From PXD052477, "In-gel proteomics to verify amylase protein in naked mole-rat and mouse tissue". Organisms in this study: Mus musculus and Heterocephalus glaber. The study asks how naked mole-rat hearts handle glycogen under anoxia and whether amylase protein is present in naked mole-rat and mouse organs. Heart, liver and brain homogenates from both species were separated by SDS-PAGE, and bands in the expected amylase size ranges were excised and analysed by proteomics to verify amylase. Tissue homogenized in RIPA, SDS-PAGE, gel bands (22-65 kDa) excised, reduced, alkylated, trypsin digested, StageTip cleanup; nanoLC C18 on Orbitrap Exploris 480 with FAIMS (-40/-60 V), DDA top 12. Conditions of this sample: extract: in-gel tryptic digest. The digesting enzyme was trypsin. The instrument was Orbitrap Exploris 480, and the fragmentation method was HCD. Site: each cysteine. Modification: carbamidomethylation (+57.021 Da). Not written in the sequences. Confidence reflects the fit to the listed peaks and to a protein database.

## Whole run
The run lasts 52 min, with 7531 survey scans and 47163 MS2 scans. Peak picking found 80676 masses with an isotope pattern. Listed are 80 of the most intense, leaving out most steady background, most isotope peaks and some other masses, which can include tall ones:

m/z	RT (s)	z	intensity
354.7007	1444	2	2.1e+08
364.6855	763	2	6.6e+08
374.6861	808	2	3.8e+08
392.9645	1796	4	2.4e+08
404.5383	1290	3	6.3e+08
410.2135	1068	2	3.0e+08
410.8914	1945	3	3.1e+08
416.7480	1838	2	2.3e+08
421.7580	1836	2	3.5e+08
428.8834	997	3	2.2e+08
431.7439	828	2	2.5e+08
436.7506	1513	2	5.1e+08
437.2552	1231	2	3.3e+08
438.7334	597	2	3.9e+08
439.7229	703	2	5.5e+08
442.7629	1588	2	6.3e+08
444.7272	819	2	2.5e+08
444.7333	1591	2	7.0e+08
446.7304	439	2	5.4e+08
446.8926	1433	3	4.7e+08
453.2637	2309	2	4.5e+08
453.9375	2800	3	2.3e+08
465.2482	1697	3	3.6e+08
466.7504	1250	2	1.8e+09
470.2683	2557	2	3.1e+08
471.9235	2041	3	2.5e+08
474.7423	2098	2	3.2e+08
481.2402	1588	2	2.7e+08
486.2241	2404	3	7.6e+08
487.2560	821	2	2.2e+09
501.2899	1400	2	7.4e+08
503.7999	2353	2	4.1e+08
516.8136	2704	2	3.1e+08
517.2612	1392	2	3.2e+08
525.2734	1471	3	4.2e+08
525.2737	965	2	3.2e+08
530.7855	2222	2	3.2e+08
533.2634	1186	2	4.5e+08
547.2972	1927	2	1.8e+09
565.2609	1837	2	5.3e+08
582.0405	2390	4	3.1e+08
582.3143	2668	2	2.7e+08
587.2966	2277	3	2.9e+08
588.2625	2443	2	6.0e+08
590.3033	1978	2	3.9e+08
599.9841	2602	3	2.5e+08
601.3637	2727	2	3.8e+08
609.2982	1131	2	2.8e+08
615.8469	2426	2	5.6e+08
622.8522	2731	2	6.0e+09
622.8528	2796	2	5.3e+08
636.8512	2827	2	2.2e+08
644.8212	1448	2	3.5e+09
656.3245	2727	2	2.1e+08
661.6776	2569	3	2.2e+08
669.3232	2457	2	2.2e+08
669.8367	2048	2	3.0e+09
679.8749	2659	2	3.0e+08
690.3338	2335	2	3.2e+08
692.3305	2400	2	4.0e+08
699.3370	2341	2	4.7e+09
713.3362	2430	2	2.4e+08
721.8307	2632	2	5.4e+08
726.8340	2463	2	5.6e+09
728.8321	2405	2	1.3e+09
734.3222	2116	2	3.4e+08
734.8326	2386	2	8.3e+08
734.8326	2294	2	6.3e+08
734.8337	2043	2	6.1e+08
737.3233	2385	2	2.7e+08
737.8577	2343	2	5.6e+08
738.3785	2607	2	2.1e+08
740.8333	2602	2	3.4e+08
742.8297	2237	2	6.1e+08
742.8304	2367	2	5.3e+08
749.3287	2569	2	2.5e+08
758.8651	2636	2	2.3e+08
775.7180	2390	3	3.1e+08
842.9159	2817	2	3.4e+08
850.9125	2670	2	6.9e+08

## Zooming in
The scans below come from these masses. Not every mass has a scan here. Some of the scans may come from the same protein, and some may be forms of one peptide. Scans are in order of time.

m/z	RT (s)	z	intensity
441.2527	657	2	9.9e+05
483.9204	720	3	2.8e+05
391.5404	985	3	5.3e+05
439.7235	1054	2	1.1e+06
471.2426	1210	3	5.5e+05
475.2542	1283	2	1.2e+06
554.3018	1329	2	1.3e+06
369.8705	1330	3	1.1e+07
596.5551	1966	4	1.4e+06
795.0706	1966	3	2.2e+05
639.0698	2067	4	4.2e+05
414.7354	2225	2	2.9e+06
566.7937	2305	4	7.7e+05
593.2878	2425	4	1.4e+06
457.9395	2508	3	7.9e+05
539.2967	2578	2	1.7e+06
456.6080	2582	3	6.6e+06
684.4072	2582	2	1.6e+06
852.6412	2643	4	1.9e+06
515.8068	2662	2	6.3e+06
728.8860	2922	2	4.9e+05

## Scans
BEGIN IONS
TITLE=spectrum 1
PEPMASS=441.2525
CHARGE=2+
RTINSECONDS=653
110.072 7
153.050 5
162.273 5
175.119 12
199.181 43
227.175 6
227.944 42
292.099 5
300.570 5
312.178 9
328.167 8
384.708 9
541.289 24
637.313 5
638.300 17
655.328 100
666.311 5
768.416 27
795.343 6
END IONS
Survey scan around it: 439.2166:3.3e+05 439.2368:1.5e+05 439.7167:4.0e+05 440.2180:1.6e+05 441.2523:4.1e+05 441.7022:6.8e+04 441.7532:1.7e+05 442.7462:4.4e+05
Explained peaks: y5 655.328; a2 199.181; y6 768.416; y4 541.289; y5-NH3 638.300; y1 175.119; y6 2+ 384.708; y2 312.178; y5 2+ 328.167; immonium H 110.072; b2 227.175; y5-H2O 637.313
Call: LLNTQHR
P(correct): 0.99
Not ruled out: n/a
Source protein: Stromal cell-derived factor 2-like protein 1 (SDF2L1, G5BKG5, Heterocephalus glaber)

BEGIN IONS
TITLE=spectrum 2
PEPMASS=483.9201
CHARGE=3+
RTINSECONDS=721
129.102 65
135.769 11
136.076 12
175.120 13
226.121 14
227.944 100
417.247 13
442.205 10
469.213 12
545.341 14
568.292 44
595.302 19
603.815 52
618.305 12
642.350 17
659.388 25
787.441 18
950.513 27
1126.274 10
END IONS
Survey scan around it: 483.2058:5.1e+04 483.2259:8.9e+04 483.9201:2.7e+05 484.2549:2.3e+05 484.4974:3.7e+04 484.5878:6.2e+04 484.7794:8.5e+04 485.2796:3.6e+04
Explained peaks: y10 2+ 603.815; y9 2+ 568.292; y7 950.513; y5 659.388; y10-NH3 2+ 595.302; y6 787.441; y5-NH3 642.350; b2-H2O 226.121; y4 545.341; y1 175.120; y3 417.247; immonium Y 136.076
Call: DKAGQYQNKELR
P(correct): 0.99
Not ruled out: n/a
Source protein: Complement C3 (C3, A0A0P6JDA4, Heterocephalus glaber)

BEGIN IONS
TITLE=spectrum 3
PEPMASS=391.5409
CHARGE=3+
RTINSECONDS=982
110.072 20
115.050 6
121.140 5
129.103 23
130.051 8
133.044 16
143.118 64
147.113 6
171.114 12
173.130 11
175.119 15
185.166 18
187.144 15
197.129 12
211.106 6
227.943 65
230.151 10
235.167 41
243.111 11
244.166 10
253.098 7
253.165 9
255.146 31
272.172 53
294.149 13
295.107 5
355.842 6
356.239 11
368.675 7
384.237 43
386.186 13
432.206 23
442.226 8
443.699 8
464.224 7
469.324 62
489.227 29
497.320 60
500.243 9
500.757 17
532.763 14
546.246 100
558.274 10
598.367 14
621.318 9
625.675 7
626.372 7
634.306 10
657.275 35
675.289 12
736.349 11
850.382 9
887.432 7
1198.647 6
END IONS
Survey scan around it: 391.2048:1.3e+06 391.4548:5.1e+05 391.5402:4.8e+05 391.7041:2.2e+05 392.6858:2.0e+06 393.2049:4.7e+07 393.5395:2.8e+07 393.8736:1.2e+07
Explained peaks: y5 546.246; a5 469.324; b5 497.320; y2 272.172; b4 384.237; y6-H2O 657.275; y2-NH3 255.146; y4 489.227; y3 432.206; immonium C(cam) 133.044; y1 175.119; y6 675.289; a4 356.239; b2-NH3 253.165
Call: IRGGLEGGCPR with an M+1 precursor
P(correct): 0.99
Not ruled out: n/a
Source protein: Stromal cell-derived factor 2-like protein 1 (SDF2L1, G5BKG5, Heterocephalus glaber)

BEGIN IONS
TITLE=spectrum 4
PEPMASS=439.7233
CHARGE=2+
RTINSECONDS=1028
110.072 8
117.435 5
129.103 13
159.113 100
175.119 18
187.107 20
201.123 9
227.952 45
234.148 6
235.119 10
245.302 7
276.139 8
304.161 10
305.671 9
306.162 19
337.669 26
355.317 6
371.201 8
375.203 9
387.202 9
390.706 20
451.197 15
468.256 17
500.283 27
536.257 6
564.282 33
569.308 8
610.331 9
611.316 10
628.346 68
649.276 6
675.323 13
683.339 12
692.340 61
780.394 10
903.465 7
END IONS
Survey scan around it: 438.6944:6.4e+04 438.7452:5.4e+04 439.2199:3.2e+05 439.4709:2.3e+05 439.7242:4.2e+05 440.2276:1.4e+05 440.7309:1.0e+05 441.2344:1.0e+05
Explained peaks: a2 159.113; y5-CH4SO 628.346; y5 692.340; y4 564.282; y4-CH4SO 500.283; y5-H2O 2+ 337.669; b2 187.107; y1 175.119; y3 451.197; y2 304.161; y6-H2O 2+ 387.202
Call: SVQLM(+15.99)ER
P(correct): 0.90
Not ruled out: n/a
Source protein: Complement C3 (C3, A0A0P6JDA4, Heterocephalus glaber)

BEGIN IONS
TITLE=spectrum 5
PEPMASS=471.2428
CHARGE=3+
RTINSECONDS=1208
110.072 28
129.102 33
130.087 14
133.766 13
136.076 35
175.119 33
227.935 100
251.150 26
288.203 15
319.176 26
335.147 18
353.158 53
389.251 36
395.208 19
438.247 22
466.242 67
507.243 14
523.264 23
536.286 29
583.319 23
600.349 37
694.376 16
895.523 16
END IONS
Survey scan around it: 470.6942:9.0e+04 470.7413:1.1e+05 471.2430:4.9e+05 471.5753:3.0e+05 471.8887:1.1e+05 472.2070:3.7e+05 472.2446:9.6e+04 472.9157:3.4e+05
Explained peaks: b4 466.242; b3 353.158; y5-CH4SO 600.349; y3 389.251; y1 175.119; y4 536.286; immonium H 110.072; int HL 251.150; a4 438.247; b3-H2O 335.147; y2 288.203
Call: SQHLPGQQM(+15.99)TLR
P(correct): 0.99
Not ruled out: n/a
Source protein: Complement C3 (C3, A0A0P6JDA4, Heterocephalus glaber)

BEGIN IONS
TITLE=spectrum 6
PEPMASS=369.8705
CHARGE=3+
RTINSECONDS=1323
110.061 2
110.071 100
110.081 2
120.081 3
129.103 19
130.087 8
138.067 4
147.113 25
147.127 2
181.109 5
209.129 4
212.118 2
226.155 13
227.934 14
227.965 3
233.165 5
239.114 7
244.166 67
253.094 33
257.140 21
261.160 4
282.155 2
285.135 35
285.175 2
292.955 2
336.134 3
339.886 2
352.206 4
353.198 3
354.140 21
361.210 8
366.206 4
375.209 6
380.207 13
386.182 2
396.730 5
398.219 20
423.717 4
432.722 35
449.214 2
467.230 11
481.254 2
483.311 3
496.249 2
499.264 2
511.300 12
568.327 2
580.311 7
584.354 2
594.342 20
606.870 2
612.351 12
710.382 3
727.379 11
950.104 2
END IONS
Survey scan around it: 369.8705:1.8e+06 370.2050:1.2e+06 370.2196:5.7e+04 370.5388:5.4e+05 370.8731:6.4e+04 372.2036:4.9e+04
Explained peaks: immonium H 110.071; y2 244.166; b7 2+ 432.722; b2 285.135; int HD 253.094; y1 147.113; a2 257.140; int THD 354.140; b3 398.219; b5-H2O 594.342; y1-H2O 129.103; b3-H2O 380.207; y2-H2O 226.155; b5 612.351; b4 511.300; y1-NH3 130.087; int TH 239.114; b6 2+ 375.209; int FI-CO 233.165; int FI 261.160; b7-H2O 2+ 423.717; b6-H2O 2+ 366.206; y6 710.382; immonium F 120.081; a4 483.311; a5 584.354; y4 496.249; b8 2+ 481.254
Call: HFILTHDPK
P(correct): 0.99
Not ruled out: n/a
Source protein: D-amino-acid oxidase (Dao, A0AAX6SXE1, Heterocephalus glaber)

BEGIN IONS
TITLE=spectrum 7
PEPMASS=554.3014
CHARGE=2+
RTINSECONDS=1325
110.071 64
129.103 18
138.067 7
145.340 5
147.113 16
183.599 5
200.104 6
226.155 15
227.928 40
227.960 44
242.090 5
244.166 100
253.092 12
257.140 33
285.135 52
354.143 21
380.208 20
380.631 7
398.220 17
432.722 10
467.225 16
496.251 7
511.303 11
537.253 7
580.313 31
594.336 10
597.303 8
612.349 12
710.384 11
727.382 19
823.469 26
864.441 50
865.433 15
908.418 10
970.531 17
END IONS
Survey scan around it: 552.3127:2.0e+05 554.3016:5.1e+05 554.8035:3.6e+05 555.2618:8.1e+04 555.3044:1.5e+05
The same neutral mass as scan 6, at another charge and at about the same time. The peaks in common include scan 6's b3, b4, b5, b7 2+, y1, y2, y4 and y6.
Explained peaks: y2 244.166; immonium H 110.071; b2 285.135; b7 864.441; a2 257.140; y7 823.469; int THD 354.143; b3-H2O 380.208; y1-H2O 129.103; b3 398.220; y8 970.531; int LTHD 467.225; y1 147.113; y2-H2O 226.155; int HD 253.092; b5 612.349; y6 710.384; b4 511.303; b7 2+ 432.722; b5-H2O 594.336; y5 597.303; y4 496.251
Call: HFILTHDPK
P(correct): 0.99
Not ruled out: n/a
Source protein: D-amino-acid oxidase (Dao, A0AAX6SXE1, Heterocephalus glaber)

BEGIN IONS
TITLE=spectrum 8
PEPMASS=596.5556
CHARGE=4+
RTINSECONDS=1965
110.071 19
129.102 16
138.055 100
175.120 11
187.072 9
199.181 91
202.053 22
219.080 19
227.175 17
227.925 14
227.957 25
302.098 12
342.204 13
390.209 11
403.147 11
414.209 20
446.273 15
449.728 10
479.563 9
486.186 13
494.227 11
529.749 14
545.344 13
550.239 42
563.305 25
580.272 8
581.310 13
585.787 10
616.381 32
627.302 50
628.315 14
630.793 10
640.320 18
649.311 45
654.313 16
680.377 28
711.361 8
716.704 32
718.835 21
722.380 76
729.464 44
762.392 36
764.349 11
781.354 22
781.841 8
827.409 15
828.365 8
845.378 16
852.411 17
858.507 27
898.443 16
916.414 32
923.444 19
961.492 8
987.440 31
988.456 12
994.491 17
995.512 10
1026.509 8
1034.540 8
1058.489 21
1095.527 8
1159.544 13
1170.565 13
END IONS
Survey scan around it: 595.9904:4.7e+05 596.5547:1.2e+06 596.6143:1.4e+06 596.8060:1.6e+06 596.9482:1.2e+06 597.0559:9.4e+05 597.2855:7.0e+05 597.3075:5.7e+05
Explained peaks: y20 3+ 722.380; y7 729.464; y6 616.381; y8 858.507; b2 219.080; immonium H 110.071; y4 446.273; y5 545.344; y1 175.120; y19 2+ 1034.540
Call: AM(+15.99)PGAQRYPQTGNHELAVALSR
P(correct): 0.90
Not ruled out: n/a
Source protein: Dolichyl-diphosphooligosaccharide--protein glycosyltransferase 48 kDa subunit (GW7_01845, G5C4W8, Heterocephalus glaber)
Likely interfering peptide: SATHALVM(+15.99)AQLVCSGAR, charge 3, m/z 596.64; its peaks: y4 390.209; y5 550.239; b6 581.310; y6 649.311; b7 680.377; y7 762.392; b8 827.409; b9 898.443; y9 961.492; b10 1026.509

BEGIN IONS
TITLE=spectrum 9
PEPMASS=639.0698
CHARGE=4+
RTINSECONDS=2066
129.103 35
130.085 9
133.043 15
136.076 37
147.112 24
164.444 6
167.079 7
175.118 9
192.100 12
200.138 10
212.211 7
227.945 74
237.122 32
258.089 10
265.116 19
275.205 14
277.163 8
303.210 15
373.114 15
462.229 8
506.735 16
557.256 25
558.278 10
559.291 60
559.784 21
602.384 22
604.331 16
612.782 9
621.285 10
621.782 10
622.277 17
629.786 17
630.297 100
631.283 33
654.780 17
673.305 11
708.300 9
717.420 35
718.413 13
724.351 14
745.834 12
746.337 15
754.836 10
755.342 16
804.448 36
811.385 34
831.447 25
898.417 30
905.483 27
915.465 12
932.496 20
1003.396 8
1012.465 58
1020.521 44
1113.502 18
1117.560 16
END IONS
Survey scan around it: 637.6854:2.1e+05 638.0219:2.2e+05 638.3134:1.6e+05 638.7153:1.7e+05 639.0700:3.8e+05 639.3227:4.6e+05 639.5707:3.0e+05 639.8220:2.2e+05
Explained peaks: y1-H2O 129.103; y7 717.420; b15 2+ 811.385; y8 831.447; y1 147.112; y6 602.384; y9 932.496; b12 2+ 654.780; b14 2+ M+1 755.342; b14-NH3 2+ 746.337; y9-NH3 915.465; b14-H2O 2+ 745.834; b14 2+ 754.836; b6 708.300; y1-NH3 130.085
Call: GM(+31.99)DKMIQDGKGDVTITNDGATILK
P(correct): 0.20
Not ruled out: GMDKM(+31.99)IQDGKGDVTITNDGATILK (0.20)
These differ only in where the modification sits.
Source protein: T-complex protein 1 subunit delta (Cct4, P80315, Mus musculus), if the peptide is right

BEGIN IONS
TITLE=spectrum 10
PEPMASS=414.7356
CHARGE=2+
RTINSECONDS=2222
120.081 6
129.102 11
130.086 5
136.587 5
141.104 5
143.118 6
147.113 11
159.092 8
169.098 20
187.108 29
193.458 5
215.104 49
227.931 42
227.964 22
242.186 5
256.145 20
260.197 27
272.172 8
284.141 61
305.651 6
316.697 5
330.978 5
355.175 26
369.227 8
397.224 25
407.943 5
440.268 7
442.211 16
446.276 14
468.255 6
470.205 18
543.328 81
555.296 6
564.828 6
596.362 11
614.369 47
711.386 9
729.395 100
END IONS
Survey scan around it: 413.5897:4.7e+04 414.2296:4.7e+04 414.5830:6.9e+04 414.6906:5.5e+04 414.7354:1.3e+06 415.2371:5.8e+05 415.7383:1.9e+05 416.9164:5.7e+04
Explained peaks: y6 729.395; y4 543.328; int PW 284.141; b2 215.104; y5 614.369; a2 187.108; y2 260.197; int APW 355.175; int PWI 397.224; int AP 169.098; int PW-CO 256.145; int DAPW 470.205; y3 446.276; y1 147.113; y1-H2O 129.102; y6-H2O 711.386; immonium W 159.092; y4 2+ 272.172; y2-H2O 242.186; y1-NH3 130.086; int AP-CO 141.104
Call: VDAPWIK
P(correct): 0.99
Not ruled out: n/a
Source protein: D-amino-acid oxidase (Dao, A0AAX6SXE1, Heterocephalus glaber)

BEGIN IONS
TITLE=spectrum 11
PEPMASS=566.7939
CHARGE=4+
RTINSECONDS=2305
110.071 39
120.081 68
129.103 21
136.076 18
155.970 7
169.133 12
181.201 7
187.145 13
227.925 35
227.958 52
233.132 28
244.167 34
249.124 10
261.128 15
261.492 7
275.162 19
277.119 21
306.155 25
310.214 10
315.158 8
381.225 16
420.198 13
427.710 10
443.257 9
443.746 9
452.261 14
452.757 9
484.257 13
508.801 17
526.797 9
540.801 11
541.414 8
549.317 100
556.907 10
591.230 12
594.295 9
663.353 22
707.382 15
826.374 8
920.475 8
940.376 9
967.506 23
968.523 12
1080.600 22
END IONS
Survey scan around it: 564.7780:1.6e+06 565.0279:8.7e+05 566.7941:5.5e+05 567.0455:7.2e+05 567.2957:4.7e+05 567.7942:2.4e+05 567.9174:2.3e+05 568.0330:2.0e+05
Explained peaks: y5 549.317; immonium F 120.081; immonium H 110.071; y2 244.167; a2 233.132; int PAH 306.155; b8 967.506; y6 663.353; b9 1080.600; y1-H2O 129.103; int FE 277.119; y5 2+ 275.162; y3 381.225; b2 261.128; y4 452.261; b8 2+ 484.257; int NPAH 420.198; b9 2+ 540.801; b7 2+ 427.710; b3-CH4SO 310.214; int FE-CO 249.124
Call: M(+15.99)LINQHTLIFEGSTNPAHPK
P(correct): 0.90
Not ruled out: n/a
Source protein: Protein-serine/threonine kinase (Pdk2, A0AAX6RF92, Heterocephalus glaber)

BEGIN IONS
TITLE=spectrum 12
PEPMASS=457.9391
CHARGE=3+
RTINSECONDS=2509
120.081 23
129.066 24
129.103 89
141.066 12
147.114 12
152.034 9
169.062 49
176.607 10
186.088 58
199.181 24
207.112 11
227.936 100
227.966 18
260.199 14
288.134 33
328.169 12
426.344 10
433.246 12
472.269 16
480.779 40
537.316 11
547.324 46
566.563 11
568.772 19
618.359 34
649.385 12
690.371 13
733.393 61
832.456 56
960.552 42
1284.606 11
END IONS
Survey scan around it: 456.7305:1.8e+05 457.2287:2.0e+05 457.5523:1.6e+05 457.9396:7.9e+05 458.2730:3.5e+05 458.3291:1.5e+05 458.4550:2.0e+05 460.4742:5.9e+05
Explained peaks: y1-H2O 129.103; y6 733.393; b2 186.088; y7 832.456; b2-NH3 169.062; y4 547.324; y8 960.552; y8 2+ 480.779; y5 618.359; int PW(+3.99) 288.134; y8-NH3 2+ 472.269; y2 260.199; y1 147.114; y3-NH3 433.246; y11-NH3 2+ 649.385; y9 2+ 537.316
Call: GQIIKVDAPW(+3.99)IK
P(correct): 0.90
Not ruled out: n/a
Source protein: D-amino-acid oxidase (Dao, A0AAX6SXE1, Heterocephalus glaber)

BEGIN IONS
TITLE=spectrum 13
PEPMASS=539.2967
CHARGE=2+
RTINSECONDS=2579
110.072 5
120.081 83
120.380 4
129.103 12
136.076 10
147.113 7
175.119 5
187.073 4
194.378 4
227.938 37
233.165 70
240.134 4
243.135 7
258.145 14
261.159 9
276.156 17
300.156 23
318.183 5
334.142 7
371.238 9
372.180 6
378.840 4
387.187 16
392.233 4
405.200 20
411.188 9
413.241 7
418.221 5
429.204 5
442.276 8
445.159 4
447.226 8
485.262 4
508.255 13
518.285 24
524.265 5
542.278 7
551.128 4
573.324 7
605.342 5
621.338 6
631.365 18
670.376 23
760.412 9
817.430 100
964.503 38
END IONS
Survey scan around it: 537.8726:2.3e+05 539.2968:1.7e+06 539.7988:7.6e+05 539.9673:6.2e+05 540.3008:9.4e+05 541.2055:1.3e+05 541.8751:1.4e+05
Explained peaks: y7 817.430; immonium F 120.081; a2 233.165; y8 964.503; y4 518.285; int GEI 300.156; y3 405.200; y5 631.365; y2 276.156; y3-H2O 387.187; y2-H2O 258.145; y1-H2O 129.103; b2 261.159; y6 760.412; b4 447.226; int EI 243.135; int GEIL 413.241; int FGE 334.142; y1 147.113; int LEE 372.180; b3 318.183; int GE 187.073; int EILE 485.262
Call: LFGEILEEK
P(correct): 0.99
Not ruled out: n/a
Source protein: D-amino-acid oxidase (Dao, A0AAX6SXE1, Heterocephalus glaber)
Likely interfering peptide: HEQILVLDPPTDLK, charge 3, m/z 539.97; its peaks: b4 508.255; y5 573.324; b5 621.338; y6 670.376

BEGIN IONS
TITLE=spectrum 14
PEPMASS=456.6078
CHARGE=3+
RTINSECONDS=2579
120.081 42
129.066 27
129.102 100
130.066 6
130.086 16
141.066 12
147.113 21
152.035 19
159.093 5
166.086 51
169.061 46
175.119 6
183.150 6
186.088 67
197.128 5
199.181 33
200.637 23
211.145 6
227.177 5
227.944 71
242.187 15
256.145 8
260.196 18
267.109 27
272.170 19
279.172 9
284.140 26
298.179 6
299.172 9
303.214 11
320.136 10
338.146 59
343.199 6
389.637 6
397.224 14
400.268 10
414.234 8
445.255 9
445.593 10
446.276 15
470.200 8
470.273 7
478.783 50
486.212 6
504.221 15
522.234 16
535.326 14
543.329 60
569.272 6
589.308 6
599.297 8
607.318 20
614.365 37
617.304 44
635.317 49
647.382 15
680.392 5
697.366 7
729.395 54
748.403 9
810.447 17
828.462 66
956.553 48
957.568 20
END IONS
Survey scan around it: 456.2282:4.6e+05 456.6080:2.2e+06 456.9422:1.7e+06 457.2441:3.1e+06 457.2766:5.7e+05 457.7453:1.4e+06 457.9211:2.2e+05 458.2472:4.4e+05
Against scan 12, the neutral mass is about 3.99 Da lighter. Recurring here: scan 12's b2, y1 and y2. Shifted by that mass: scan 12's y4 to 543.329, y5 to 614.365, y6 to 729.395, y7 to 828.462, y8 to 956.553.
Explained peaks: y1-H2O 129.102; b2 186.088; y7 828.462; y4 543.329; y6 729.395; y8 2+ 478.783; y8 956.553; b2-NH3 169.061; y5 614.365; int II-CO 199.181; int PW 284.140; y1 147.113; y4 2+ 272.170; y2 260.196; y7-H2O 810.447; y1-NH3 130.086; y11-NH3 2+ 647.382; y2-H2O 242.187; y3 446.276; int PWI 397.224; y9 2+ 535.326; b3 299.172; int PW-CO 256.145; int KVDA 414.234; y8-NH3 2+ 470.273; int KVD 343.199; int II 227.177; immonium W 159.093
Call: GQIIKVDAPWIK
P(correct): 0.99
Not ruled out: n/a
Source protein: D-amino-acid oxidase (Dao, A0AAX6SXE1, Heterocephalus glaber)

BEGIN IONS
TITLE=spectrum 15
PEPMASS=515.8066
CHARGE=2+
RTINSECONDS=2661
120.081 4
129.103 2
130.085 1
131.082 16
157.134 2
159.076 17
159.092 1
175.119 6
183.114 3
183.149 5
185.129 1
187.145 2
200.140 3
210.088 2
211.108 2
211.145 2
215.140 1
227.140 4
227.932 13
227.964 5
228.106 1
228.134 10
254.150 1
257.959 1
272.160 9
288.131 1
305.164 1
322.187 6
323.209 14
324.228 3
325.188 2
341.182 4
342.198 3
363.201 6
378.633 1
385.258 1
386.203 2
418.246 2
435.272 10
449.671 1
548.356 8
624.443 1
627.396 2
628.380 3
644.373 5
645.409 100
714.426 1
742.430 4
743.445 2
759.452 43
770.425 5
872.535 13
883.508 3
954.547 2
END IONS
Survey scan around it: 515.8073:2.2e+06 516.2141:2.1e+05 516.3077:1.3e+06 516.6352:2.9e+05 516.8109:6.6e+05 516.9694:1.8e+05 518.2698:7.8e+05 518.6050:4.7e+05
Explained peaks: y5 645.409; y6 759.452; b2 159.076; a2 131.082; y5 2+ 323.209; y7 872.535; int LN 228.134; y3 435.272; b3 272.160; y4 548.356; y1 175.119; y2 322.187; int PI-CO 183.149; immonium F 120.081; y6-NH3 742.430; y5-NH3 628.380; int PIL 324.228; int LN-CO 200.140; y3-NH3 418.246; int PI 211.145; int AL-CO 157.134; int LNP 325.188; b4 386.203; b3-H2O 254.150; int AL 185.129; y2-NH3 305.164
Call: SALNPILFR
P(correct): 0.99
Not ruled out: n/a
Source protein: Dolichyl-diphosphooligosaccharide--protein glycosyltransferase 48 kDa subunit (GW7_01845, G5C4W8, Heterocephalus glaber)

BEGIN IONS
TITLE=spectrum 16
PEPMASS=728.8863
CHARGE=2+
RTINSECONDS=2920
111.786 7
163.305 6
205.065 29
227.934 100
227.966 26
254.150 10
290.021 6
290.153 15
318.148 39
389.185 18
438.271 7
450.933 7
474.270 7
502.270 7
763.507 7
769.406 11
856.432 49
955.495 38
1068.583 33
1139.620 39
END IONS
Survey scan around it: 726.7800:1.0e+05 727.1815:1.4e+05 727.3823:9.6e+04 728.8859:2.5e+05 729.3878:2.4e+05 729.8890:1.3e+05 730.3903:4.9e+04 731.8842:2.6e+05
Explained peaks: y7 856.432; y10 1139.620; b3 318.148; y8 955.495; y9 1068.583; b2 205.065; b4 389.185; a3 290.153; y6 769.406; b3-CH4SO 254.150; b5 502.270; b5-CH4SO 438.271
Call: M(+15.99)GLALVSGYNLFR
P(correct): 0.99
Not ruled out: n/a
Source protein: D-amino-acid oxidase (Dao, A0AAX6SXE1, Heterocephalus glaber)

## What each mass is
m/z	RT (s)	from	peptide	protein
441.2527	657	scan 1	LLNTQHR	SDF2L1
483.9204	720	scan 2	DKAGQYQNKELR	Complement C3 (A0A0P6JDA4)
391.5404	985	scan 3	IRGGLEGGCPR with an M+1 precursor	SDF2L1
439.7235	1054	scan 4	SVQLM(+15.99)ER	Complement C3 (A0A0P6JDA4)
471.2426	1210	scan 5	SQHLPGQQM(+15.99)TLR	Complement C3 (A0A0P6JDA4)
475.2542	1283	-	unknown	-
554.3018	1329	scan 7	HFILTHDPK	Dao
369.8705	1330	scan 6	HFILTHDPK	Dao
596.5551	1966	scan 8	AM(+15.99)PGAQRYPQTGNHELAVALSR	Dolichyl-diphosphooligosaccharide--protein glycosyltransferase 48 kDa subunit (G5C4W8)
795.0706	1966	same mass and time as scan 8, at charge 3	AM(+15.99)PGAQRYPQTGNHELAVALSR	Dolichyl-diphosphooligosaccharide--protein glycosyltransferase 48 kDa subunit (G5C4W8)
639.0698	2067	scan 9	GM(+31.99)DKMIQDGKGDVTITNDGATILK (only a guess)	Cct4, if the peptide is right
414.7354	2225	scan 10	VDAPWIK	Dao
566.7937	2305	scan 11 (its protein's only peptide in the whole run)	M(+15.99)LINQHTLIFEGSTNPAHPK	Pdk2 (rests on one peptide)
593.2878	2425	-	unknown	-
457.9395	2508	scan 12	GQIIKVDAPW(+3.99)IK	Dao
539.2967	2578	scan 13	LFGEILEEK	Dao
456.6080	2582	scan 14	GQIIKVDAPWIK	Dao
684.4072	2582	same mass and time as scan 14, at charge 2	GQIIKVDAPWIK	Dao
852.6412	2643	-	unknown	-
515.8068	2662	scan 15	SALNPILFR	Dolichyl-diphosphooligosaccharide--protein glycosyltransferase 48 kDa subunit (G5C4W8)
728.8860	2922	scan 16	M(+15.99)GLALVSGYNLFR	Dao

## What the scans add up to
- Scans 1 and 3: 2 peptides of Stromal cell-derived factor 2-like protein 1 (SDF2L1, G5BKG5, Heterocephalus glaber). These scans cover residues 44-50 and 84-94 of its 221 residues.
- Scans 2, 4 and 5: 3 peptides of Complement C3 (C3, A0A0P6JDA4, Heterocephalus glaber). These scans cover residues 574-585, 673-679 and 682-693 of its 1669 residues.
- Scans 6, 7, 10, 12, 13, 14 and 16: 5 peptides of D-amino-acid oxidase (Dao, A0AAX6SXE1, Heterocephalus glaber). These scans cover residues 100-112, 213-233 and 342-350 of its 360 residues.
- Scans 8 and 15: 2 peptides of Dolichyl-diphosphooligosaccharide--protein glycosyltransferase 48 kDa subunit (GW7_01845, G5C4W8, Heterocephalus glaber). These scans cover residues 182-190 and 268-289 of its 448 residues.